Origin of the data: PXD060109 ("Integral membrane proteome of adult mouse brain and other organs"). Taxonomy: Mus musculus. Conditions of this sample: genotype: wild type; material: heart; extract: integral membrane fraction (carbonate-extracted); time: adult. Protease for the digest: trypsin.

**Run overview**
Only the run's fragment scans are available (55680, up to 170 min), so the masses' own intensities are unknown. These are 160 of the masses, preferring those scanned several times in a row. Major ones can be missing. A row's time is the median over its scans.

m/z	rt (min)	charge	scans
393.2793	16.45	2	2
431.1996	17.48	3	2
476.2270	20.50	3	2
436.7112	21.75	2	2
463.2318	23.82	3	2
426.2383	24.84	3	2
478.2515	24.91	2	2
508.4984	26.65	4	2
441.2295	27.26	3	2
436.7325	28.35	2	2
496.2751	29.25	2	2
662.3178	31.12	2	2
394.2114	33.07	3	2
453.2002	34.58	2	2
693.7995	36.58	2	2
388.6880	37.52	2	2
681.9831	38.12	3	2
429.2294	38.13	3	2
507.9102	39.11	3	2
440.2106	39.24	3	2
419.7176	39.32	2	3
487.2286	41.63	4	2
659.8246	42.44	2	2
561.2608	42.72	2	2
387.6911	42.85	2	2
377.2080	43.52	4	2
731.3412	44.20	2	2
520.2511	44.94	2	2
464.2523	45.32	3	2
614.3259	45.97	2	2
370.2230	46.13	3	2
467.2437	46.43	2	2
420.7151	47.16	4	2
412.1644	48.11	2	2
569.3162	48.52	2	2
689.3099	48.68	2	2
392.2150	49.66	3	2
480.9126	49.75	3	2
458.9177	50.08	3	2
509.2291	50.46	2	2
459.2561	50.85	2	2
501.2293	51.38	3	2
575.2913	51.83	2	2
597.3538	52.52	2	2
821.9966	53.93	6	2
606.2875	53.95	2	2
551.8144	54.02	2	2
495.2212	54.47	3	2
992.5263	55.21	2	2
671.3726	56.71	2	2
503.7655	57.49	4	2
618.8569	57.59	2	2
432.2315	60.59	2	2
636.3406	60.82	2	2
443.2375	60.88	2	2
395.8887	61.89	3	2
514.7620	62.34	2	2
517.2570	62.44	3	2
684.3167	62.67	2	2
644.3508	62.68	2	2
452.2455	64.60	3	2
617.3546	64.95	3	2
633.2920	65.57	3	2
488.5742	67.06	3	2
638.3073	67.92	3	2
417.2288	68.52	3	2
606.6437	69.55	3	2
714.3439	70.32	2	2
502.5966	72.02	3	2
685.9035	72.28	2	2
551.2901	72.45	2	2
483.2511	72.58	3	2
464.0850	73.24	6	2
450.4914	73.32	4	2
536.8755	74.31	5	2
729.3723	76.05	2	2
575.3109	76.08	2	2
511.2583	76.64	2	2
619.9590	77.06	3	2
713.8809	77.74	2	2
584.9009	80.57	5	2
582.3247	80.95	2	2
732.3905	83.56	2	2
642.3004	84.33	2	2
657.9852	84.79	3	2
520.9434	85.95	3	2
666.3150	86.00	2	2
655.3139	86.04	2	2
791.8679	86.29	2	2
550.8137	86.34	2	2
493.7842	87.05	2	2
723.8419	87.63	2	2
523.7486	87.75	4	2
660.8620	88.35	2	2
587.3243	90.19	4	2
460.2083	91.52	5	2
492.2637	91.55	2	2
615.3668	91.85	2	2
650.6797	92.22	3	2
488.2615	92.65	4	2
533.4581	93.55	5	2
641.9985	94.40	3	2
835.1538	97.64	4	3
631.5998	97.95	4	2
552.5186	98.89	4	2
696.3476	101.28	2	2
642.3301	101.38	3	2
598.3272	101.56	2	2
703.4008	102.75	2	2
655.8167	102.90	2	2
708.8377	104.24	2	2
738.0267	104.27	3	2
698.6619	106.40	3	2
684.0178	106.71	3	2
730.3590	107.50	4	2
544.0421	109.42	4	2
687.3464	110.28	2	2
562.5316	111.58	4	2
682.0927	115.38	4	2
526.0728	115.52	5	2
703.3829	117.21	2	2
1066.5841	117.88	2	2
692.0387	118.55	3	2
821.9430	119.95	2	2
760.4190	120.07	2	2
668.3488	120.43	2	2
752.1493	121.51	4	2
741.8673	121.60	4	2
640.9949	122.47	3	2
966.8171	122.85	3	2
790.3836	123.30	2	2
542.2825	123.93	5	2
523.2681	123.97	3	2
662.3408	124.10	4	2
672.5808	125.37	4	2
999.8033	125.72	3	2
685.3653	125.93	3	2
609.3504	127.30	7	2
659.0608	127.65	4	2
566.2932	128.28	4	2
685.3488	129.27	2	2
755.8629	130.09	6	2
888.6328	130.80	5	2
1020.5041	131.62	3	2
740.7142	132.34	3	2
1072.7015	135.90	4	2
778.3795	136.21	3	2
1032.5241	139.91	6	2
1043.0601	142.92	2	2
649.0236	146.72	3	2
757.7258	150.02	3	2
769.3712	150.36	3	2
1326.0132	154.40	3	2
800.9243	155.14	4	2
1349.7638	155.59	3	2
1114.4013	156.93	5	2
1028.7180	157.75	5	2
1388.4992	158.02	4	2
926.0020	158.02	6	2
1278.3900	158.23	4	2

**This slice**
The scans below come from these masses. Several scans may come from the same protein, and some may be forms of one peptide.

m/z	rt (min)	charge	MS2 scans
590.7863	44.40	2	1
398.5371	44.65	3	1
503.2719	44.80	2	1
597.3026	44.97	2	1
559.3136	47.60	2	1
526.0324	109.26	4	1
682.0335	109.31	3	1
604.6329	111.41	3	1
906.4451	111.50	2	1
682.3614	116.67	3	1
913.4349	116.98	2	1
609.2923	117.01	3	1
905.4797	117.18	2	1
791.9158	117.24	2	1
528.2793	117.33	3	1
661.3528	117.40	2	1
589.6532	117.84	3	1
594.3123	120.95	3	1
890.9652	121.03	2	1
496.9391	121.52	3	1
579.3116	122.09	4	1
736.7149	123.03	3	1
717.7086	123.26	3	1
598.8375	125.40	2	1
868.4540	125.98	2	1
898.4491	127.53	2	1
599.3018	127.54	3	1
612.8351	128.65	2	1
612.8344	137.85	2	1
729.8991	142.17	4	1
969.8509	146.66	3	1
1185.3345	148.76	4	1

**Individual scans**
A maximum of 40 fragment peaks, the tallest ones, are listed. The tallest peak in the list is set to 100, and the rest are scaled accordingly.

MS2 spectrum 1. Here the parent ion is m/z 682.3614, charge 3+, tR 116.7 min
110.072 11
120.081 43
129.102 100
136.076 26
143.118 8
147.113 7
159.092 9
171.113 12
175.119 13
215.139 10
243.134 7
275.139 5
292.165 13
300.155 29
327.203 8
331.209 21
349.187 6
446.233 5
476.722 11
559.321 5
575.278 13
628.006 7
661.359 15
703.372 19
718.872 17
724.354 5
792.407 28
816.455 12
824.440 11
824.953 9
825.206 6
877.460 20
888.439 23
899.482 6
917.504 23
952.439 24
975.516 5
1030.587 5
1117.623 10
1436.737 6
ID: YKGIFN(+0.98)GFSITLKEDGVR - 0.99
From: Solute carrier family 25 member 3 (Slc25a3, Q8VEM8)
Peak annotations: {"120.08": "imm. F", "136.08": "imm. Y", "143.12": "int(GI-CO)", "171.11": "int(GI)", "175.12": "y1", "215.14": "int(IT)", "275.14": "b2-NH3", "292.17": "b2", "331.21": "y3", "349.19": "b3", "446.23": "y4", "575.28": "y5", "628.01": "y17+++", "661.36": "y12++", "703.37": "y6", "718.87": "y13++", "792.41": "y14++", "816.46": "y7", "877.46": "y16++", "917.50": "y8", "1030.59": "y9", "1117.62": "y10", "1436.74": "y13"}

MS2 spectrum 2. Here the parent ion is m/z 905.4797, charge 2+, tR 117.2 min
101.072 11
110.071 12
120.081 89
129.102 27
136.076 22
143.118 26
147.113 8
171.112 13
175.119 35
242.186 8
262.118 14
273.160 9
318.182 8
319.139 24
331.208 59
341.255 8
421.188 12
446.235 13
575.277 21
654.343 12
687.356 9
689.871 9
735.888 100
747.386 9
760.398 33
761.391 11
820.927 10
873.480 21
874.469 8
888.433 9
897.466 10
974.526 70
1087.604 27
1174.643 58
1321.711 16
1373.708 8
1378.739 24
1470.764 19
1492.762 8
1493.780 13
Against scan 1, this peptide measures about 235.12 Da lighter. The peaks in common include scan 1's y1, y3, y4 and y5.
ID: GIFNGFSITLK(+57.02)EDGVR - 0.90
From: Solute carrier family 25 member 3 (Slc25a3, Q8VEM8)
Peak annotations: {"120.08": "imm. F", "143.12": "a2", "171.11": "b2", "175.12": "y1", "262.12": "int(FN)", "318.18": "b3", "319.14": "int(FNG)", "331.21": "y3", "446.24": "y4", "575.28": "y5", "689.87": "y12++", "760.40": "y6", "873.48": "y7", "974.53": "y8", "1087.60": "y9", "1174.64": "y10", "1321.71": "y11", "1378.74": "y12", "1492.76": "y13"}

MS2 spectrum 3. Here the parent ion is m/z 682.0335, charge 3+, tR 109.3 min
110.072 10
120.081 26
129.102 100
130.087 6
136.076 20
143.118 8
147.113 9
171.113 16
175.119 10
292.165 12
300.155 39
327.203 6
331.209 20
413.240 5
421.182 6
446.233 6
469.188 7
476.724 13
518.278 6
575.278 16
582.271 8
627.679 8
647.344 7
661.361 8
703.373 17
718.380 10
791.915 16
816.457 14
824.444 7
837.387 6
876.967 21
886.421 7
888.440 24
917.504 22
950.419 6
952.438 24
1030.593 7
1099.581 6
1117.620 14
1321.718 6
Against scan 1, the neutral mass is about 0.98 Da lighter. Recurring here: scan 1's y4, y5, y6, y7, y8, y9, y10 and y12++. Moved by the same mass, divided by the ion's charge: scan 1's y13++ to 718.38, y14++ to 791.92, y16++ to 876.97, y17+++ to 627.68.
ID: YKGIFNGFSITLKEDGVR - 0.99
From: Solute carrier family 25 member 3 (Slc25a3, Q8VEM8)
Peak annotations: {"120.08": "imm. F", "136.08": "imm. Y", "175.12": "y1", "292.17": "b2", "331.21": "y3", "446.23": "y4", "575.28": "y5", "627.68": "y17+++", "661.36": "y12++", "703.37": "y6", "718.38": "y13++", "791.92": "y14++", "816.46": "y7", "876.97": "y16++", "917.50": "y8", "1030.59": "y9", "1117.62": "y10", "1321.72": "y12"}
Probably co-isolated: LGELPSWIM(+15.99)M(+15.99)R [z=2] - b2 171.11, b3 300.16, b4 413.24, y3 469.19, y4 582.27, y7 952.44

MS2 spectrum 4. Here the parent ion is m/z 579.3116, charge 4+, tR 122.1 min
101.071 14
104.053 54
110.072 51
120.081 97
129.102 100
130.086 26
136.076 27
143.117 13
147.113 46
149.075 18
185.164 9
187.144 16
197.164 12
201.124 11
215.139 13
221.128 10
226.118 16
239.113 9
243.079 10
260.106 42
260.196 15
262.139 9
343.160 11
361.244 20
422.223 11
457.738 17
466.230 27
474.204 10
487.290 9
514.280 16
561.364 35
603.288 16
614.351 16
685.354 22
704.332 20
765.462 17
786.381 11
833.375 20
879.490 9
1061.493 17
ID: MQVDPQKYKGIFNGFSITLK - 0.90
From: Solute carrier family 25 member 3 (Slc25a3, Q8VEM8)
Peak annotations: {"101.07": "imm. Q", "104.05": "imm. M", "120.08": "imm. F", "129.10": "y1-H2O", "130.09": "y1-NH3", "136.08": "imm. Y", "147.11": "y1", "187.14": "int(IT-CO)", "201.12": "int(SI)", "215.14": "int(IT)", "226.12": "int(PQ)", "243.08": "b2-NH3", "260.11": "b2", "260.20": "y2", "343.16": "int(QVD)", "361.24": "y3", "474.20": "b4", "561.36": "y5", "614.35": "y16+++", "765.46": "y7", "879.49": "y8"}
Probably co-isolated: KLTFDTHALVQDLETHGFDK [z=4] - y2 262.14, y4 466.23, y5 603.29, y6 704.33, y7 833.38, y9 1061.49

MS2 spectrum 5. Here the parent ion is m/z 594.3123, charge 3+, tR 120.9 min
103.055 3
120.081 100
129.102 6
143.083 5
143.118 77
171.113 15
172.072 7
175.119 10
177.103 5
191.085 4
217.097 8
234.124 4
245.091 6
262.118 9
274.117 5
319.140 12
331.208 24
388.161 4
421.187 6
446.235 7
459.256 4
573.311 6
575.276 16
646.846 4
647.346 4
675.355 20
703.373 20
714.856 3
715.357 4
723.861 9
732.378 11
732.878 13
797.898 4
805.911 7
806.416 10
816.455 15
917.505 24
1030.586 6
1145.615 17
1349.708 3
Relative to scan 2, this peptide measures about 29.03 Da lighter. Recurring here: that scan's b2, y1, y3, y4 and y5. Moved by the same mass, divided by the ion's charge: scan 2's y10 to 1145.62, y12 to 1349.71, y12++ to 675.36.
ID: GIFNGFS(+27.99)ITLKEDGVR - 0.90
From: Solute carrier family 25 member 3 (Slc25a3, Q8VEM8)
Peak annotations: {"120.08": "imm. F", "143.12": "a2", "171.11": "b2", "172.07": "int(NG)", "175.12": "y1", "234.12": "int(FN-CO)", "262.12": "int(FN)", "319.14": "int(FNG)", "331.21": "y3", "446.24": "y4", "459.26": "y8++", "573.31": "y10++", "575.28": "y5", "646.85": "y11++", "647.35": "y11++ M+1", "675.36": "y12++", "703.37": "y6", "723.86": "y13-NH3++", "732.38": "y13++", "732.88": "y13++ M+1", "805.91": "y14++", "806.42": "y14++ M+1", "816.46": "y7", "917.51": "y8", "1030.59": "y9", "1145.62": "y10", "1349.71": "y12"}

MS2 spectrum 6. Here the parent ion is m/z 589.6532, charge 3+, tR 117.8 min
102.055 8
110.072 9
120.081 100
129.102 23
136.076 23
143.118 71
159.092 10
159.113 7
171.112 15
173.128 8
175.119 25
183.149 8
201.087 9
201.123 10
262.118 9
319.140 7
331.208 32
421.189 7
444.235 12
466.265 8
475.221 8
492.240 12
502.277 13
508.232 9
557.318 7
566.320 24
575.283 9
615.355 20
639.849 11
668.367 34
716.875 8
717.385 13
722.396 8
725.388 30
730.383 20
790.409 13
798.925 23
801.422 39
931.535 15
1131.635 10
Compared with scan 2, the neutral mass is about 43.01 Da lighter. Shared peaks include that scan's b2, y1, y3 and y5. Shifted by that mass, divided by the ion's charge: scan 2's y6 to 717.39, y8 to 931.54, y10 to 1131.64, y12++ to 668.37.
ID: GIFNGFSITLK(+14.02)EDGVR - 0.75; or GIFNGFSITLKED(+14.02)GVR - 0.10
Localization is not certain.
From: Solute carrier family 25 member 3 (Slc25a3, Q8VEM8)
Peak annotations under the best match: {"102.06": "imm. E", "120.08": "imm. F", "143.12": "a2", "171.11": "b2", "173.13": "int(SI-CO)", "175.12": "y1", "201.12": "int(SI)", "262.12": "int(FN)", "319.14": "int(FNG)", "331.21": "y3", "466.27": "y8++", "557.32": "y10-H2O++", "566.32": "y10++", "575.28": "y5", "639.85": "y11++", "668.37": "y12++", "716.88": "y13-NH3++", "717.39": "y6", "725.39": "y13++", "790.41": "y14-NH3++", "798.93": "y14++", "931.54": "y8", "1131.64": "y10"}

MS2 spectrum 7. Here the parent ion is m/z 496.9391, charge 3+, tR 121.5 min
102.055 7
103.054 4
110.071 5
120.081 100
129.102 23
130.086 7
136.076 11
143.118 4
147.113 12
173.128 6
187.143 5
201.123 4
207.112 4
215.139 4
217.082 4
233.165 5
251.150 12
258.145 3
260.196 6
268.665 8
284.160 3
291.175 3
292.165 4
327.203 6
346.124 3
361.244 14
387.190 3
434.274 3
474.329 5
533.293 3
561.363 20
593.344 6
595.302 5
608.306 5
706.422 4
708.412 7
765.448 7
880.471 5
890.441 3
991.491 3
Compared with scan 1, the neutral mass is about 556.27 Da lighter. Recurring here: that scan's b2. Shifted by that mass: that scan's y7 to 260.20 (y2 here), y8 to 361.24 (y3 here), y9 to 474.33 (y4 here), y10 to 561.36 (y5 here), y13 to 880.47 (y8 here).
ID: YKGIFN(+0.98)GFSITLK - 0.98
From: Solute carrier family 25 member 3 (Slc25a3, Q8VEM8)
Peak annotations: {"120.08": "imm. F", "129.10": "y1-H2O", "130.09": "y1-NH3", "136.08": "imm. Y", "147.11": "y1", "173.13": "int(SI-CO)", "187.14": "int(IT-CO)", "201.12": "int(SI)", "215.14": "int(IT)", "260.20": "y2", "292.17": "b2", "361.24": "y3", "474.33": "y4", "561.36": "y5", "765.45": "y7", "880.47": "y8"}

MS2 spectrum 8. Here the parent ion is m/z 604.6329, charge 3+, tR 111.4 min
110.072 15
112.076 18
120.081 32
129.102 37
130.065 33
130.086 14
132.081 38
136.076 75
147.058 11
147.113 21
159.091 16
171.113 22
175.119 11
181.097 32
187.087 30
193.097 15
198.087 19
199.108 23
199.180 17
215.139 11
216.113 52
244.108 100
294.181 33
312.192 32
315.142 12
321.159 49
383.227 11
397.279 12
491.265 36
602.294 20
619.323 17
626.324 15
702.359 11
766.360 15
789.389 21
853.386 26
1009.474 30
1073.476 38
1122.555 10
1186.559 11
ID: GWAPTLIGYSM(+15.99)QGLC(+71.04)K - 0.90
From: Solute carrier family 25 member 3 (Slc25a3, Q8VEM8)
Peak annotations: {"129.10": "y1-H2O", "130.09": "y1-NH3", "136.08": "imm. Y", "147.11": "y1", "159.09": "imm. W", "171.11": "int(IG)", "181.10": "int(PT-H2O)", "199.11": "int(PT)", "215.14": "int(TL)", "216.11": "a2", "244.11": "b2", "294.18": "int(PTL-H2O)", "312.19": "int(PTL)", "315.14": "b3", "321.16": "y2", "383.23": "int(APTL)", "491.27": "y4", "602.29": "y5-NH3", "619.32": "y5", "626.32": "b6", "702.36": "y6-CH4SO", "766.36": "y6", "789.39": "y7-CH4SO", "853.39": "y7", "1009.47": "y9-CH4SO", "1073.48": "y9", "1122.56": "y10-CH4SO", "1186.56": "y10"}

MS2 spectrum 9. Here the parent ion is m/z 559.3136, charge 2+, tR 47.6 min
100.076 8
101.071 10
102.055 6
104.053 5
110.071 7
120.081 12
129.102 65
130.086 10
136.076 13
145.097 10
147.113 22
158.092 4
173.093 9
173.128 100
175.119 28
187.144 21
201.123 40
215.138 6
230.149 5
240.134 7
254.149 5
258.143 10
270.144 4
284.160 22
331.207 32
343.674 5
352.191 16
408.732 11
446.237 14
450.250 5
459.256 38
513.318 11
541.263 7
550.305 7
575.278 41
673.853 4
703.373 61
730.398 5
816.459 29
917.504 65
Against scan 2, the neutral mass is about 692.33 Da lighter. The peaks in common include scan 2's y1, y3, y4 and y5.
ID: SITLKEDGVR - 0.99
From: Solute carrier family 25 member 3 (Slc25a3, Q8VEM8)
Peak annotations: {"102.06": "imm. E", "158.09": "y1-NH3", "173.13": "a2", "175.12": "y1", "187.14": "int(IT-CO)", "201.12": "b2", "215.14": "int(IT)", "230.15": "int(KE-CO)", "240.13": "int(KE-H2O)", "258.14": "int(KE)", "284.16": "b3-H2O", "331.21": "y3", "343.67": "y6-NH3++", "352.19": "y6++", "408.73": "y7++", "446.24": "y4", "450.25": "y8-H2O++", "459.26": "y8++", "550.31": "precursor-H2O++", "575.28": "y5", "703.37": "y6", "816.46": "y7", "917.50": "y8"}

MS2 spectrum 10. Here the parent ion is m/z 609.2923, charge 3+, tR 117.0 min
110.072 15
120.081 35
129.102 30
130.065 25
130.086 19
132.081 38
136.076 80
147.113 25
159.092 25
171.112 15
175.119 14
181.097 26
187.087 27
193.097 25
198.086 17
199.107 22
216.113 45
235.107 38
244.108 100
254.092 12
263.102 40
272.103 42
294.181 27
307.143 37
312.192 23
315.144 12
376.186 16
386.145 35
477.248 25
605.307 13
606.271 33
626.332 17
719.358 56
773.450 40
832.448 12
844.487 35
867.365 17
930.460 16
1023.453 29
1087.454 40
Against scan 8, this peptide measures about 13.98 Da heavier. Shared peaks include scan 8's b2, b3, b6 and y1. Moved by the same mass: scan 8's y7 to 867.37, y9 to 1087.45.
ID: GWAPTLIGYS(+27.99)M(+15.99)QGLC(+57.02)K - 0.90
From: Solute carrier family 25 member 3 (Slc25a3, Q8VEM8)
Peak annotations: {"129.10": "y1-H2O", "130.09": "y1-NH3", "136.08": "imm. Y", "147.11": "y1", "159.09": "imm. W", "216.11": "a2", "244.11": "b2", "294.18": "int(PTL-H2O)", "307.14": "y2", "312.19": "int(PTL)", "315.14": "b3", "477.25": "y4", "605.31": "y5", "626.33": "b6", "867.37": "y7", "1023.45": "y9-CH4SO", "1087.45": "y9"}

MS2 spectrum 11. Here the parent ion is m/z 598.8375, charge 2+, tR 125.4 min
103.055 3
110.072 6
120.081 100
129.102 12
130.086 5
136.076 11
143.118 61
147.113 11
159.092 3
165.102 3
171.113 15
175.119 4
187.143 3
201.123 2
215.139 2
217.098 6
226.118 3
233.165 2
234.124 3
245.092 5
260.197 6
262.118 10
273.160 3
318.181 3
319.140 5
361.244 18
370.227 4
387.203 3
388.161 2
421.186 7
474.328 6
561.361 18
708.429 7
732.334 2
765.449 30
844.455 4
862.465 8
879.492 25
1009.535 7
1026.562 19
Relative to scan 2, the neutral mass is about 613.28 Da lighter. Recurring here: scan 2's b2 and b3. Shifted by that mass: that scan's y6 to 147.11 (y1 here), y7 to 260.20 (y2 here), y8 to 361.24 (y3 here), y9 to 474.33 (y4 here), y10 to 561.36 (y5 here).
ID: GIFNGFSITLK - 0.99
From: Solute carrier family 25 member 3 (Slc25a3, Q8VEM8)
Peak annotations: {"120.08": "imm. F", "129.10": "y1-H2O", "130.09": "y1-NH3", "143.12": "a2", "147.11": "y1", "171.11": "b2", "187.14": "int(IT-CO)", "201.12": "int(SI)", "215.14": "int(IT)", "234.12": "int(FN-CO)", "260.20": "y2", "262.12": "int(FN)", "318.18": "b3", "319.14": "int(FNG)", "361.24": "y3", "474.33": "y4", "561.36": "y5", "708.43": "y6", "765.45": "y7", "862.47": "y8-NH3", "879.49": "y8", "1009.54": "y9-NH3", "1026.56": "y9"}

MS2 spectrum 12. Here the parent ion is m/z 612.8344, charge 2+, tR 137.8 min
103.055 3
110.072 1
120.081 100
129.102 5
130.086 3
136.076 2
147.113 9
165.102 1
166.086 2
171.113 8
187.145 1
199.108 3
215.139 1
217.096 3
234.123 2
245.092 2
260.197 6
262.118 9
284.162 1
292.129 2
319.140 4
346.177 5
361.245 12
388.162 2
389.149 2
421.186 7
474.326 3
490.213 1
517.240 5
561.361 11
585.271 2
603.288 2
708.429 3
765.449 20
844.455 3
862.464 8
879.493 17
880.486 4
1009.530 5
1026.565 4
Compared with scan 11, the neutral mass is about 27.99 Da heavier. Recurring here: scan 11's y2, y3, y4, y5, y6, y7, y8 and y9. Shifted by that mass: that scan's b2 to 199.11, b3 to 346.18.
ID: (+27.99)-GIFNGFSITLK - 0.85
From: Solute carrier family 25 member 3 (Slc25a3, Q8VEM8)
Peak annotations: {"120.08": "imm. F", "129.10": "y1-H2O", "130.09": "y1-NH3", "147.11": "y1", "171.11": "a2", "187.15": "int(IT-CO)", "199.11": "b2", "215.14": "int(IT)", "234.12": "int(FN-CO)", "260.20": "y2", "262.12": "int(FN)", "292.13": "int(GFS)", "319.14": "int(FNG)", "346.18": "b3", "361.25": "y3", "474.33": "y4", "517.24": "b5", "561.36": "y5", "708.43": "y6", "765.45": "y7", "862.46": "y8-NH3", "879.49": "y8", "1009.53": "y9-NH3", "1026.57": "y9"}

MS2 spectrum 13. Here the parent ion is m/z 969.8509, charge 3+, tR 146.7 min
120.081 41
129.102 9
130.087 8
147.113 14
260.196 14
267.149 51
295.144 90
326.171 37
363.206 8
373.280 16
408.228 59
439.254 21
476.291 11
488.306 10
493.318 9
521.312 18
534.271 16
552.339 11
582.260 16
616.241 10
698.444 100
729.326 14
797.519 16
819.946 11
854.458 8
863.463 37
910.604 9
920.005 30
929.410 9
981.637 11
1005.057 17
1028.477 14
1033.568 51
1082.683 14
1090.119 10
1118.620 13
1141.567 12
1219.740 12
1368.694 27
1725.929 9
ID: FFLLC(+47.98)GLGGIISC(+57.02)GTTHTALVPLDLIK - 0.90
From: a variant or close relative of Solute carrier family 25 member 3 (Slc25a3, Q8VEM8)
Peak annotations: {"120.08": "imm. F", "129.10": "y1-H2O", "130.09": "y1-NH3", "147.11": "y1", "260.20": "y2", "267.15": "a2", "295.14": "b2", "326.17": "int(PLD)", "373.28": "y3", "408.23": "b3", "439.25": "int(PLDL)", "488.31": "y4", "493.32": "a4", "521.31": "b4", "552.34": "int(PLDLI)", "698.44": "y6", "729.33": "b6", "797.52": "y7", "819.95": "y15++", "854.46": "y16-H2O++", "863.46": "y16++", "910.60": "y8", "920.01": "y17++", "981.64": "y9", "1005.06": "y19++", "1033.57": "y20++", "1082.68": "y10", "1090.12": "y21++", "1118.62": "y22++", "1219.74": "y11", "1725.93": "y16"}

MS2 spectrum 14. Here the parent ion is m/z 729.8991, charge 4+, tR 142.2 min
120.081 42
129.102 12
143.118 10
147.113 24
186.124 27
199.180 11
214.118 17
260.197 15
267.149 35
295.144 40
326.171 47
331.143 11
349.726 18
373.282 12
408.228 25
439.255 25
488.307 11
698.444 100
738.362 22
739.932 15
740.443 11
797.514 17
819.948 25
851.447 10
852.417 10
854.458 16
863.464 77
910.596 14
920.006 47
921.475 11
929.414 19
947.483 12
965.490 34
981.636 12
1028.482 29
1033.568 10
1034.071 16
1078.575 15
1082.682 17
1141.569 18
Against scan 13, the neutral mass is about 9.04 Da heavier. Shared peaks include that scan's y7, y8, y9, y10, y15++, y16++, y17++ and y20++. Shifted by that mass: scan 13's b6 to 738.36.
ID: FFLLC(+57.02)GLGGIISC(+57.02)GTTHTALVPLDLIK - 0.99
From: a variant or close relative of Solute carrier family 25 member 3 (Slc25a3, Q8VEM8)
Peak annotations: {"120.08": "imm. F", "129.10": "y1-H2O", "147.11": "y1", "260.20": "y2", "267.15": "a2", "295.14": "b2", "326.17": "int(PLD)", "331.14": "int(LC(+57.02)G)", "349.73": "y6++", "373.28": "y3", "408.23": "b3", "439.26": "int(PLDL)", "488.31": "y4", "698.44": "y6", "738.36": "b6", "739.93": "y14++", "797.51": "y7", "819.95": "y15++", "851.45": "b7", "854.46": "y16-H2O++", "863.46": "y16++", "910.60": "y8", "920.01": "y17++", "947.48": "b9-H2O", "965.49": "b9", "981.64": "y9", "1033.57": "y20++", "1034.07": "y20++ M+1", "1078.58": "b10", "1082.68": "y10"}

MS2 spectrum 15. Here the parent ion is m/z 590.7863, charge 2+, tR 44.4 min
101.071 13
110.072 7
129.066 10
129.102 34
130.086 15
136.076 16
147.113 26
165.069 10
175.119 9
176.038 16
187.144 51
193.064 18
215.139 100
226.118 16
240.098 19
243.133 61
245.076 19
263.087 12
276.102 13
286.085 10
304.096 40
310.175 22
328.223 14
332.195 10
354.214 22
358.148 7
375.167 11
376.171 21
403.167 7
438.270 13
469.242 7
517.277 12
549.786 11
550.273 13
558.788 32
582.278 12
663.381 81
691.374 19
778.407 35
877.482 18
ID: (+27.99)-M(+15.99)QVDPQKYK - 0.90
From: Solute carrier family 25 member 3 (Slc25a3, Q8VEM8)
Peak annotations: {"101.07": "imm. Q", "129.10": "y1-H2O", "130.09": "y1-NH3", "136.08": "imm. Y", "147.11": "y1", "176.04": "b1", "240.10": "b2-CH4SO", "276.10": "a2", "286.09": "b2-H2O", "304.10": "b2", "310.18": "y2", "332.20": "y5++", "354.21": "int(PQK)", "375.17": "a3", "403.17": "b3", "438.27": "y3", "469.24": "int(DPQK)", "517.28": "int(PQKY)", "558.79": "precursor-CH4SO++", "582.28": "precursor-NH3++", "663.38": "y5", "778.41": "y6", "877.48": "y7"}

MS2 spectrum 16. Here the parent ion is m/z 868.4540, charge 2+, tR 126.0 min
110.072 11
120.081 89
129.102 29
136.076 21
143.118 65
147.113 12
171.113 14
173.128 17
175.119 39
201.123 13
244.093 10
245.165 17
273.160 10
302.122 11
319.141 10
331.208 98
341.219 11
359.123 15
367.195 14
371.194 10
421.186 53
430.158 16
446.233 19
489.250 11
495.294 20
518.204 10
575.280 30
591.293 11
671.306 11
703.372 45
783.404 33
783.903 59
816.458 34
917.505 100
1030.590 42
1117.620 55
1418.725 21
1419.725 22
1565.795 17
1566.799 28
Compared with scan 2, this peptide measures about 74.05 Da lighter. Shared peaks include scan 2's b2, y1, y3, y4 and y5. Moved by the same mass: that scan's y13 to 1418.73.
ID: GIFN(-17.03)GFSITLKEDGVR - 0.65
From: Solute carrier family 25 member 3 (Slc25a3, Q8VEM8), if the peptide is right
Peak annotations: {"120.08": "imm. F", "143.12": "a2", "171.11": "b2", "173.13": "int(SI-CO)", "175.12": "y1", "201.12": "int(SI)", "331.21": "y3", "446.23": "y4", "575.28": "y5", "703.37": "y6", "783.40": "y14++", "783.90": "y14++ M+1", "816.46": "y7", "917.51": "y8", "1030.59": "y9", "1117.62": "y10", "1418.73": "y13", "1419.73": "y13 M+1", "1565.80": "y14", "1566.80": "y14 M+1"}

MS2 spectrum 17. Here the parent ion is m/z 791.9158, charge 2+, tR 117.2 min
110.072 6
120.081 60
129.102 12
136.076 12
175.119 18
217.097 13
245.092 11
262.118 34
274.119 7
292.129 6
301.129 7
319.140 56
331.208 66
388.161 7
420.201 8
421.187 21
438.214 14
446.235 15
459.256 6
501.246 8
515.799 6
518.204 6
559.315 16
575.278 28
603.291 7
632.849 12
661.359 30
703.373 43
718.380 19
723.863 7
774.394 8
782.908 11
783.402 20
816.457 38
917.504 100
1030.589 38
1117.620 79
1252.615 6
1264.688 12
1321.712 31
Compared with scan 2, the neutral mass is about 227.13 Da lighter. Shared peaks include scan 2's y1, y3, y4 and y5.
ID: FNGFSITLKEDGVR - 0.99
From: Solute carrier family 25 member 3 (Slc25a3, Q8VEM8)
Peak annotations: {"120.08": "imm. F", "175.12": "y1", "245.09": "b2-NH3", "262.12": "b2", "274.12": "int(GFS-H2O)", "292.13": "int(GFS)", "301.13": "b3-H2O", "319.14": "b3", "331.21": "y3", "446.24": "y4", "459.26": "y8++", "515.80": "y9++", "559.32": "y10++", "575.28": "y5", "632.85": "y11++", "661.36": "y12++", "703.37": "y6", "718.38": "y13++", "782.91": "precursor-H2O++", "783.40": "precursor-NH3++", "816.46": "y7", "917.50": "y8", "1030.59": "y9", "1117.62": "y10", "1252.62": "b11", "1264.69": "y11", "1321.71": "y12"}

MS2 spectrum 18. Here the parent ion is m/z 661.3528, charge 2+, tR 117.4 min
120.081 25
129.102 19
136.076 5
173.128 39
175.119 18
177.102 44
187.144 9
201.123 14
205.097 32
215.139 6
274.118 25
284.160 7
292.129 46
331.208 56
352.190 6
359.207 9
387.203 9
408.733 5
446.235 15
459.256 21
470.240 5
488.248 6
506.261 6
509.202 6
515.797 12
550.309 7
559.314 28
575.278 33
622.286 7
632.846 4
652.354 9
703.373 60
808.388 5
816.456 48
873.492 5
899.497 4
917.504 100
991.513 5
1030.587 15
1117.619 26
Relative to scan 9, this peptide measures about 204.08 Da heavier. Recurring here: scan 9's y4, y5, y6, y6++, y7, y7++, y8 and y8++.
ID: GFSITLKEDGVR - 0.90
From: Solute carrier family 25 member 3 (Slc25a3, Q8VEM8)
Peak annotations: {"120.08": "imm. F", "173.13": "int(SI-CO)", "175.12": "y1", "177.10": "a2", "187.14": "int(IT-CO)", "201.12": "int(SI)", "205.10": "b2", "215.14": "int(IT)", "274.12": "b3-H2O", "292.13": "b3", "331.21": "y3", "352.19": "y6++", "387.20": "b4-H2O", "408.73": "y7++", "446.24": "y4", "459.26": "y8++", "488.25": "b5-H2O", "506.26": "b5", "515.80": "y9++", "550.31": "y10-H2O++", "559.31": "y10++", "575.28": "y5", "632.85": "y11++", "652.35": "precursor-H2O++", "703.37": "y6", "816.46": "y7", "899.50": "y8-H2O", "917.50": "y8", "991.51": "b9", "1030.59": "y9", "1117.62": "y10"}

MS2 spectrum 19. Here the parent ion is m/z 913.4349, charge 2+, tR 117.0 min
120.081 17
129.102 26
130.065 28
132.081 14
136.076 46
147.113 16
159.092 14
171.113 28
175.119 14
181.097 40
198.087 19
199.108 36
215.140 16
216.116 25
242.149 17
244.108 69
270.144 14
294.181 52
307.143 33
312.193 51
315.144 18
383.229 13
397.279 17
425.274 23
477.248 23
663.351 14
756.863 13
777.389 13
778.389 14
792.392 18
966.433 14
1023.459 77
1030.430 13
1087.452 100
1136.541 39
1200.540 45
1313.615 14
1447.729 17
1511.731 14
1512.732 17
The same neutral mass as scan 10, in a different charge state and at about the same time. Recurring here: scan 10's b2, b3, y1, y2, y4 and y9.
ID: GWAPTLIGYS(+27.99)M(+15.99)QGLC(+57.02)K - 0.85
From: Solute carrier family 25 member 3 (Slc25a3, Q8VEM8)
Peak annotations: {"129.10": "y1-H2O", "136.08": "imm. Y", "147.11": "y1", "159.09": "imm. W", "216.12": "a2", "244.11": "b2", "270.14": "int(APT)", "294.18": "int(PTL-H2O)", "307.14": "y2", "312.19": "int(PTL)", "315.14": "b3", "383.23": "int(APTL)", "425.27": "int(PTLI)", "477.25": "y4", "966.43": "y8-CH4SO", "1023.46": "y9-CH4SO", "1030.43": "y8", "1087.45": "y9", "1136.54": "y10-CH4SO", "1200.54": "y10", "1313.62": "y11", "1447.73": "y13-CH4SO", "1511.73": "y13", "1512.73": "y13 M+1"}

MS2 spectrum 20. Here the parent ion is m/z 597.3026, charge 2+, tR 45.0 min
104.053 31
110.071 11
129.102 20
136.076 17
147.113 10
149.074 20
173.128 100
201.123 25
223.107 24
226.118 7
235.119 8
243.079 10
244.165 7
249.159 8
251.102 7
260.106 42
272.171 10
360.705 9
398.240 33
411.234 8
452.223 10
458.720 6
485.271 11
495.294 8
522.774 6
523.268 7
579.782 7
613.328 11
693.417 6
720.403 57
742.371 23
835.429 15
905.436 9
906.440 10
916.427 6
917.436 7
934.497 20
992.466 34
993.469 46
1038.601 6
ID: MQVDPQK(+57.02)YK - 0.75
From: Solute carrier family 25 member 3 (Slc25a3, Q8VEM8), if the peptide is right
Peak annotations: {"104.05": "imm. M", "129.10": "y1-H2O", "136.08": "imm. Y", "147.11": "y1", "243.08": "b2-NH3", "260.11": "b2", "360.71": "y5++", "411.23": "int(PQK(+57.02))", "495.29": "y3", "522.77": "y8-H2O++", "523.27": "y8-NH3++", "720.40": "y5", "835.43": "y6", "934.50": "y7"}

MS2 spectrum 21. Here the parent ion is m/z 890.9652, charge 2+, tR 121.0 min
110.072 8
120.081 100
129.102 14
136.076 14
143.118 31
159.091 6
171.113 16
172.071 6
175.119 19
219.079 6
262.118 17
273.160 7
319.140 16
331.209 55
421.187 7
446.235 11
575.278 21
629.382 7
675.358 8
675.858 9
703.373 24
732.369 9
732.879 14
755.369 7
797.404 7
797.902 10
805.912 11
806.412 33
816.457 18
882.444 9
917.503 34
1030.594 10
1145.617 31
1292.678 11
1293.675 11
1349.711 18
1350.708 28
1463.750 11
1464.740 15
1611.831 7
Same neutral mass as scan 5, at another charge and at about the same time. The peaks in common include scan 5's y6, y7, y8, y9, y10, y12, y12++ and y14++.
ID: GIFNGFS(+27.99)ITLKEDGVR - 0.90
From: Solute carrier family 25 member 3 (Slc25a3, Q8VEM8)
Peak annotations: {"120.08": "imm. F", "143.12": "a2", "171.11": "b2", "172.07": "int(NG)", "175.12": "y1", "262.12": "int(FN)", "319.14": "int(FNG)", "331.21": "y3", "446.24": "y4", "575.28": "y5", "675.36": "y12++", "675.86": "y12++ M+1", "703.37": "y6", "797.40": "y14-NH3++", "797.90": "y14-NH3++ M+1", "805.91": "y14++", "816.46": "y7", "882.44": "precursor-NH3++", "917.50": "y8", "1030.59": "y9", "1145.62": "y10", "1292.68": "y11", "1293.68": "y11 M+1", "1349.71": "y12", "1350.71": "y12 M+1", "1463.75": "y13"}

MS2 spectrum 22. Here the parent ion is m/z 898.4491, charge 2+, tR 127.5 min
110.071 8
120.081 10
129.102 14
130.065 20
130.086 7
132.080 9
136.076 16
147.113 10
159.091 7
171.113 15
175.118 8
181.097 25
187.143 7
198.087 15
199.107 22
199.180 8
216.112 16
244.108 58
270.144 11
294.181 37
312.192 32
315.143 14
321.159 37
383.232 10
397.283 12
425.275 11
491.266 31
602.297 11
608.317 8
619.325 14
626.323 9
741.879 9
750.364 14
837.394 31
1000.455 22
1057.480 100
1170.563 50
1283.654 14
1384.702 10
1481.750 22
Relative to scan 8, the neutral mass is about 15.99 Da lighter. Shared peaks include scan 8's b2, b3, b6, y1, y2, y4 and y5. Shifted by that mass: scan 8's y6 to 750.36, y7 to 837.39, y9 to 1057.48, y10 to 1170.56.
ID: GWAPTLIGYSMQGLC(+71.04)K - 0.90
From: Solute carrier family 25 member 3 (Slc25a3, Q8VEM8)
Peak annotations: {"129.10": "y1-H2O", "130.09": "y1-NH3", "136.08": "imm. Y", "147.11": "y1", "159.09": "imm. W", "171.11": "int(IG)", "181.10": "int(PT-H2O)", "199.11": "int(PT)", "216.11": "a2", "244.11": "b2", "270.14": "int(APT)", "294.18": "int(PTL-H2O)", "312.19": "int(PTL)", "315.14": "b3", "321.16": "y2", "383.23": "int(APTL)", "425.28": "int(PTLI)", "491.27": "y4", "602.30": "y5-NH3", "608.32": "b6-H2O", "619.33": "y5", "626.32": "b6", "750.36": "y6", "837.39": "y7", "1000.46": "y8", "1057.48": "y9", "1170.56": "y10", "1283.65": "y11", "1384.70": "y12", "1481.75": "y13"}

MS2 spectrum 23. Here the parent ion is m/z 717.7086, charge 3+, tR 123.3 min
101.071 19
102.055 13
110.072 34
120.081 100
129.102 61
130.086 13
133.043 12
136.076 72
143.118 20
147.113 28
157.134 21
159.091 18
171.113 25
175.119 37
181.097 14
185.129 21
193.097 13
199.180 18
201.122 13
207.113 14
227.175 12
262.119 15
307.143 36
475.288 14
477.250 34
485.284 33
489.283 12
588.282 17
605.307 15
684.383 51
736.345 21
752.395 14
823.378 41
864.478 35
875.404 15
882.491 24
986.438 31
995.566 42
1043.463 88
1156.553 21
Against scan 19, this peptide measures about 325.25 Da heavier. Recurring here: that scan's y1, y2 and y4.
ID: GLAKGWAPTLIGYSMQGLC(+57.02)K - 0.99
From: Solute carrier family 25 member 3 (Slc25a3, Q8VEM8)
Peak annotations: {"101.07": "imm. Q", "129.10": "y1-H2O", "130.09": "y1-NH3", "133.04": "imm. C(cam)", "136.08": "imm. Y", "143.12": "a2", "147.11": "y1", "157.13": "int(LA-CO)", "159.09": "imm. W", "171.11": "b2", "185.13": "int(LA)", "199.18": "int(LI-CO)", "227.18": "int(LI)", "307.14": "y2", "477.25": "y4", "489.28": "b10-H2O++", "588.28": "y5-NH3", "605.31": "y5", "684.38": "b7", "736.35": "y6", "823.38": "y7", "864.48": "b9-H2O", "882.49": "b9", "986.44": "y8", "995.57": "b10", "1043.46": "y9", "1156.55": "y10"}

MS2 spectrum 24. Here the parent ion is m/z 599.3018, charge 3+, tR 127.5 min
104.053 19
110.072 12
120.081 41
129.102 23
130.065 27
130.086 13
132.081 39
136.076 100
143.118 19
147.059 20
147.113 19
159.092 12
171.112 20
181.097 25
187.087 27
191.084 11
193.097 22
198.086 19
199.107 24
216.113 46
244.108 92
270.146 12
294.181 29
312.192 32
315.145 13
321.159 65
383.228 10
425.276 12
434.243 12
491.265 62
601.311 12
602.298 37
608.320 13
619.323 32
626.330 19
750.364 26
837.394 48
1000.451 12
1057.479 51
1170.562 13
Same neutral mass as scan 22, at another charge and at about the same time. The peaks in common include that scan's y2, y4, y5, y6, y7, y8, y9 and y10.
ID: GWAPTLIGYSMQGLC(+71.04)K - 0.90
From: Solute carrier family 25 member 3 (Slc25a3, Q8VEM8)
Peak annotations: {"104.05": "imm. M", "129.10": "y1-H2O", "130.09": "y1-NH3", "136.08": "imm. Y", "143.12": "int(IG-CO)", "147.11": "y1", "159.09": "imm. W", "171.11": "int(IG)", "181.10": "int(PT-H2O)", "199.11": "int(PT)", "216.11": "a2", "244.11": "b2", "270.15": "int(APT)", "294.18": "int(PTL-H2O)", "312.19": "int(PTL)", "315.15": "b3", "321.16": "y2", "383.23": "int(APTL)", "425.28": "int(PTLI)", "434.24": "y3", "491.27": "y4", "602.30": "y5-NH3", "608.32": "b6-H2O", "619.32": "y5", "626.33": "b6", "750.36": "y6", "837.39": "y7", "1000.45": "y8", "1057.48": "y9", "1170.56": "y10"}

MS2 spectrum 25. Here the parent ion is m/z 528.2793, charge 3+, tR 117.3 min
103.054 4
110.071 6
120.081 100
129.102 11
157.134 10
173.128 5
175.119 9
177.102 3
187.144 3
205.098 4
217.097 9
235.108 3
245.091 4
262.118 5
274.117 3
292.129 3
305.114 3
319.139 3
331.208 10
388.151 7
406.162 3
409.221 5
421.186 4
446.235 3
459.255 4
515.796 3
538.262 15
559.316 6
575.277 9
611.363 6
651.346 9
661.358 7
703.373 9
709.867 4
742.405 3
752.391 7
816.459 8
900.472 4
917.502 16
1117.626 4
Same neutral mass as scan 17, at another charge and at about the same time. Shared peaks include that scan's y6, y7, y8, y8++, y9++, y10, y10++ and y12++.
ID: FNGFSITLKEDGVR - 0.99
From: Solute carrier family 25 member 3 (Slc25a3, Q8VEM8)
Peak annotations: {"120.08": "imm. F", "175.12": "y1", "177.10": "int(GF-CO)", "205.10": "int(GF)", "217.10": "int(FS-H2O)", "235.11": "int(FS)", "245.09": "b2-NH3", "262.12": "b2", "274.12": "int(GFS-H2O)", "292.13": "int(GFS)", "319.14": "b3", "331.21": "y3", "446.24": "y4", "459.26": "y8++", "515.80": "y9++", "559.32": "y10++", "575.28": "y5", "661.36": "y12++", "703.37": "y6", "709.87": "y13-NH3++", "816.46": "y7", "900.47": "y8-NH3", "917.50": "y8", "1117.63": "y10"}

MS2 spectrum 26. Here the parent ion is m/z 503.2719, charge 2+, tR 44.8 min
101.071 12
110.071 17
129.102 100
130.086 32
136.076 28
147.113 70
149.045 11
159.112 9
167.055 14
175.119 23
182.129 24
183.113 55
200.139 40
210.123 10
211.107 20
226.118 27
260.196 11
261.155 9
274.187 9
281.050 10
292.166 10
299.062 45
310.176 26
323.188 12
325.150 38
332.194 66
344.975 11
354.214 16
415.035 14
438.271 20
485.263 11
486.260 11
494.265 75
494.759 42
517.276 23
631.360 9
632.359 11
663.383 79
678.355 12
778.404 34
Compared with scan 15, the neutral mass is about 175.03 Da lighter. Shared peaks include scan 15's y1, y2, y3, y5, y5++ and y6.
ID: QVDPQKYK - 0.99
From: Solute carrier family 25 member 3 (Slc25a3, Q8VEM8)
Peak annotations: {"101.07": "a1", "129.10": "y1-H2O", "130.09": "y1-NH3", "136.08": "imm. Y", "147.11": "y1", "200.14": "a2", "210.12": "b2-H2O", "211.11": "b2-NH3", "226.12": "int(PQ)", "292.17": "y2-H2O", "310.18": "y2", "325.15": "b3-H2O", "332.19": "y5++", "354.21": "int(PQK)", "438.27": "y3", "494.27": "precursor-H2O++", "494.76": "precursor-NH3++", "517.28": "int(PQKY)", "663.38": "y5", "678.36": "b6-H2O", "778.40": "y6"}

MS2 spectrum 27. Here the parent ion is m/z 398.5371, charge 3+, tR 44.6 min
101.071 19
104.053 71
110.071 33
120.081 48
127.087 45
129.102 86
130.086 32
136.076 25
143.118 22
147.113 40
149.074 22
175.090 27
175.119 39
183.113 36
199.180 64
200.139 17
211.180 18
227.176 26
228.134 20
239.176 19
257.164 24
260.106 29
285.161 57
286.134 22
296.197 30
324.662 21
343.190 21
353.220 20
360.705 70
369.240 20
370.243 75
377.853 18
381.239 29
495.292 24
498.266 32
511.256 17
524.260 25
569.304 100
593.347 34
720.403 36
ID: MQVDPQK(+57.02)YK - 0.70
From: Solute carrier family 25 member 3 (Slc25a3, Q8VEM8), if the peptide is right
Peak annotations: {"101.07": "imm. Q", "104.05": "imm. M", "129.10": "y1-H2O", "130.09": "y1-NH3", "136.08": "imm. Y", "147.11": "y1", "260.11": "b2", "360.71": "y5++", "495.29": "y3", "720.40": "y5"}

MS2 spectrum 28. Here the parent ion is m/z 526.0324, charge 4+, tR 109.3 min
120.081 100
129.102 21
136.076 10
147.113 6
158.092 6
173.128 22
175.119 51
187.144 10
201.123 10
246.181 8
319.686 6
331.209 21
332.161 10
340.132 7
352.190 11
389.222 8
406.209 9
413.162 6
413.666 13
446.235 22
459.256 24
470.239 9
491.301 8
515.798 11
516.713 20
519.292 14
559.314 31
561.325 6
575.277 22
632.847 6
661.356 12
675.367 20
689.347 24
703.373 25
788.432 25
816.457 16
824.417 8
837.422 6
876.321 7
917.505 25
ID: (+57.02)-YKGIFNGFSITLKEDGVR - 0.45; or YK(+57.02)GIFNGFSITLKEDGVR - 0.30
Localization is not certain.
From: Solute carrier family 25 member 3 (Slc25a3, Q8VEM8), if the peptide is right
Peak annotations under the best match: {"120.08": "imm. F", "136.08": "imm. Y", "158.09": "y1-NH3", "173.13": "int(SI-CO)", "175.12": "y1", "201.12": "int(SI)", "331.21": "y3", "332.16": "b2-NH3", "352.19": "y6++", "406.21": "b3", "446.24": "y4", "459.26": "y8++", "491.30": "a4", "515.80": "y9++", "519.29": "b4", "559.31": "y10++", "575.28": "y5", "632.85": "y11++", "661.36": "y12++", "703.37": "y6", "816.46": "y7", "837.42": "b7", "917.51": "y8"}

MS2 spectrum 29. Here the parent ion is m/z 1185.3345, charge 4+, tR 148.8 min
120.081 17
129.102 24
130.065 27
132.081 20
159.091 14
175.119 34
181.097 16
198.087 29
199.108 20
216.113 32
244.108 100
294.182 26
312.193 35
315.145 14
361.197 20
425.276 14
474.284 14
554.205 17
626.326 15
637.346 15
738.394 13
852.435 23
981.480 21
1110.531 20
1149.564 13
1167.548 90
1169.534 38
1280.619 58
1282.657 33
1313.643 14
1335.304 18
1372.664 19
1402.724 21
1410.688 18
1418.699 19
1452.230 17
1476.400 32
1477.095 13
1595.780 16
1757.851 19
Relative to scan 10, this peptide measures about 2912.45 Da heavier. Shared peaks include scan 10's b2, b3 and b6.
ID: GWAPTLIGYSM(+15.99)QGLC(+57.02)KFGFYEVFKALYSNILGEENTYLWR - 0.90
From: Solute carrier family 25 member 3 (Slc25a3, Q8VEM8)
Peak annotations: {"120.08": "imm. F", "159.09": "imm. W", "175.12": "y1", "181.10": "int(PT-H2O)", "199.11": "int(PT)", "216.11": "a2", "244.11": "b2", "294.18": "int(PTL-H2O)", "312.19": "int(PTL)", "315.15": "b3", "361.20": "y2", "425.28": "int(PTLI)", "474.28": "y3", "626.33": "b6", "637.35": "y4", "738.39": "y5", "852.44": "y6", "981.48": "y7", "1110.53": "y8", "1167.55": "y9", "1280.62": "y10", "1757.85": "y14"}

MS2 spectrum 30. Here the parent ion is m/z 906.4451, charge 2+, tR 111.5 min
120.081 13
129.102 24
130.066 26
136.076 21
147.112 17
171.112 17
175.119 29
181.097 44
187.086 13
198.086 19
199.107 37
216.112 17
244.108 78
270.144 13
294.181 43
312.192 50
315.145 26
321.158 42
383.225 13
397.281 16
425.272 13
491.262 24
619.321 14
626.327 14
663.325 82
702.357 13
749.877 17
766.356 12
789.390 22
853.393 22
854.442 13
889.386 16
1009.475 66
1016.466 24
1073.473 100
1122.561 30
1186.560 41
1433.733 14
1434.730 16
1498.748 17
The same neutral mass as scan 8, in a different charge state and at about the same time. Recurring here: scan 8's y1, y2, y4, y5, y6, y7, y9 and y10.
ID: GWAPTLIGYSM(+15.99)QGLC(+71.04)K - 0.90
From: Solute carrier family 25 member 3 (Slc25a3, Q8VEM8)
Peak annotations: {"129.10": "y1-H2O", "136.08": "imm. Y", "147.11": "y1", "171.11": "int(IG)", "181.10": "int(PT-H2O)", "199.11": "int(PT)", "216.11": "a2", "244.11": "b2", "270.14": "int(APT)", "294.18": "int(PTL-H2O)", "312.19": "int(PTL)", "315.15": "b3", "321.16": "y2", "383.23": "int(APTL)", "425.27": "int(PTLI)", "491.26": "y4", "619.32": "y5", "626.33": "b6", "702.36": "y6-CH4SO", "766.36": "y6", "789.39": "y7-CH4SO", "853.39": "y7", "1009.48": "y9-CH4SO", "1073.47": "y9", "1122.56": "y10-CH4SO", "1186.56": "y10", "1433.73": "y13-CH4SO", "1434.73": "y13-CH4SO M+1"}

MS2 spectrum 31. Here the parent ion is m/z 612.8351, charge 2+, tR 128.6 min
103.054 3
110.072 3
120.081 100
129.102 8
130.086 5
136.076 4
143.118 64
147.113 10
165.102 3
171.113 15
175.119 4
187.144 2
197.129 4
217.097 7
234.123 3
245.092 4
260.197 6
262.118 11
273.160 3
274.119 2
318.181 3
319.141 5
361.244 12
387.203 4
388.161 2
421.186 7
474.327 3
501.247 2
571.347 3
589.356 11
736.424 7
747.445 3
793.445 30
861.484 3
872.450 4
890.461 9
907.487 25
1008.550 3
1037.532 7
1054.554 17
Same precursor as scan 12, but 9 min earlier. A modification may sit on another residue here, which would move the fragments between the two sites. Recurring here: that scan's y1, y2, y3 and y4.
ID: GIFNGFS(+27.99)ITLK - 0.90
From: Solute carrier family 25 member 3 (Slc25a3, Q8VEM8)
Peak annotations: {"120.08": "imm. F", "129.10": "y1-H2O", "130.09": "y1-NH3", "143.12": "a2", "147.11": "y1", "171.11": "b2", "234.12": "int(FN-CO)", "260.20": "y2", "262.12": "int(FN)", "318.18": "b3", "319.14": "int(FNG)", "361.24": "y3", "474.33": "y4", "571.35": "y5-H2O", "589.36": "y5", "736.42": "y6", "793.45": "y7", "890.46": "y8-NH3", "907.49": "y8", "1037.53": "y9-NH3", "1054.55": "y9"}

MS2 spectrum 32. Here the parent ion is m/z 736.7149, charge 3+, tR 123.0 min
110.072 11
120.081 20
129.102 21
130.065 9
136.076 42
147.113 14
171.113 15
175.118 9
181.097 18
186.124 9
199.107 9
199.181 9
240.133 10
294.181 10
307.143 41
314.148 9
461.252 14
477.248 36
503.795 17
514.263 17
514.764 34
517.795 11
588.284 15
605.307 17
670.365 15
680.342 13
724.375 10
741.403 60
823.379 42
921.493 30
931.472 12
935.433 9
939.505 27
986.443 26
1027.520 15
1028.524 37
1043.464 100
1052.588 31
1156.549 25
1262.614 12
Compared with scan 23, the neutral mass is about 57.02 Da heavier. The peaks in common include scan 23's y1, y2, y4, y5, y7, y8, y9 and y10. Shifted by that mass: scan 23's b7 to 741.40, b9 to 939.51, b10 to 1052.59.
ID: GLAK(+57.02)GWAPTLIGYSMQGLC(+57.02)K - 0.75
From: Solute carrier family 25 member 3 (Slc25a3, Q8VEM8), if the peptide is right
Peak annotations: {"129.10": "y1-H2O", "136.08": "imm. Y", "147.11": "y1", "171.11": "b2", "181.10": "int(PT-H2O)", "199.11": "int(PT)", "307.14": "y2", "461.25": "b9-H2O++", "477.25": "y4", "517.80": "b10-H2O++", "588.28": "y5-NH3", "605.31": "y5", "670.37": "b6", "724.38": "b7-NH3", "741.40": "b7", "823.38": "y7", "921.49": "b9-H2O", "939.51": "b9", "986.44": "y8", "1043.46": "y9", "1052.59": "b10", "1156.55": "y10"}

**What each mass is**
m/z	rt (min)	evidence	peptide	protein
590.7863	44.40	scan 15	(+27.99)-M(+15.99)QVDPQKYK	Slc25a3
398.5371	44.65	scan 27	MQVDPQK(+57.02)YK (uncertain)	Slc25a3, if the peptide is right
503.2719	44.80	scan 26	QVDPQKYK	Slc25a3
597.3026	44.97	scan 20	MQVDPQK(+57.02)YK (uncertain)	Slc25a3, if the peptide is right
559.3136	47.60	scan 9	SITLKEDGVR	Slc25a3
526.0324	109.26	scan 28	(+57.02)-YKGIFNGFSITLKEDGVR (only a guess)	Slc25a3, if the peptide is right
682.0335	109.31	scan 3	YKGIFNGFSITLKEDGVR	Slc25a3
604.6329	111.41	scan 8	GWAPTLIGYSM(+15.99)QGLC(+71.04)K	Slc25a3
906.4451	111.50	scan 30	GWAPTLIGYSM(+15.99)QGLC(+71.04)K	Slc25a3
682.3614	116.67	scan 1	YKGIFN(+0.98)GFSITLKEDGVR	Slc25a3
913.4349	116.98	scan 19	GWAPTLIGYS(+27.99)M(+15.99)QGLC(+57.02)K	Slc25a3
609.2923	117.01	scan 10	GWAPTLIGYS(+27.99)M(+15.99)QGLC(+57.02)K	Slc25a3
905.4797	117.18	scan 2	GIFNGFSITLK(+57.02)EDGVR	Slc25a3
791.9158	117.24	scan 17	FNGFSITLKEDGVR	Slc25a3
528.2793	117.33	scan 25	FNGFSITLKEDGVR	Slc25a3
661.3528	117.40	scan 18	GFSITLKEDGVR	Slc25a3
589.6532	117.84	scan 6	GIFNGFSITLK(+14.02)EDGVR (site uncertain)	Slc25a3
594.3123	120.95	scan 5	GIFNGFS(+27.99)ITLKEDGVR	Slc25a3
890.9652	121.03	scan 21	GIFNGFS(+27.99)ITLKEDGVR	Slc25a3
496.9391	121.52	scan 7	YKGIFN(+0.98)GFSITLK	Slc25a3
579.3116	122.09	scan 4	MQVDPQKYKGIFNGFSITLK	Slc25a3
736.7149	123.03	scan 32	GLAK(+57.02)GWAPTLIGYSMQGLC(+57.02)K (uncertain)	Slc25a3, if the peptide is right
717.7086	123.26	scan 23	GLAKGWAPTLIGYSMQGLC(+57.02)K	Slc25a3
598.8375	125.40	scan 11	GIFNGFSITLK	Slc25a3
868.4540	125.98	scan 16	GIFN(-17.03)GFSITLKEDGVR (uncertain)	Slc25a3, if the peptide is right
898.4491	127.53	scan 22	GWAPTLIGYSMQGLC(+71.04)K	Slc25a3
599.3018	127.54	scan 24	GWAPTLIGYSMQGLC(+71.04)K	Slc25a3
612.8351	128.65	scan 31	GIFNGFS(+27.99)ITLK	Slc25a3
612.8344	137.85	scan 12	(+27.99)-GIFNGFSITLK	Slc25a3
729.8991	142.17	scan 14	FFLLC(+57.02)GLGGIISC(+57.02)GTTHTALVPLDLIK	a variant or close relative of Slc25a3
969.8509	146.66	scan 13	FFLLC(+47.98)GLGGIISC(+57.02)GTTHTALVPLDLIK	a variant or close relative of Slc25a3
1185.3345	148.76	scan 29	GWAPTLIGYSM(+15.99)QGLC(+57.02)KFGFYEVFKALYSNILGEENTYLWR	Slc25a3

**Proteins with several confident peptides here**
- Scans 1, 2, 3, 4, 5, 6, 7, 8, 9, 10, 11, 12, 13, 14, 15, 17, 18, 19, 21, 22, 23, 24, 25, 26, 29, 30 and 31: 14 peptides of Solute carrier family 25 member 3 (Slc25a3, Q8VEM8) or of its close relatives. Scans 16, 20, 27, 28 and 32 may belong here too.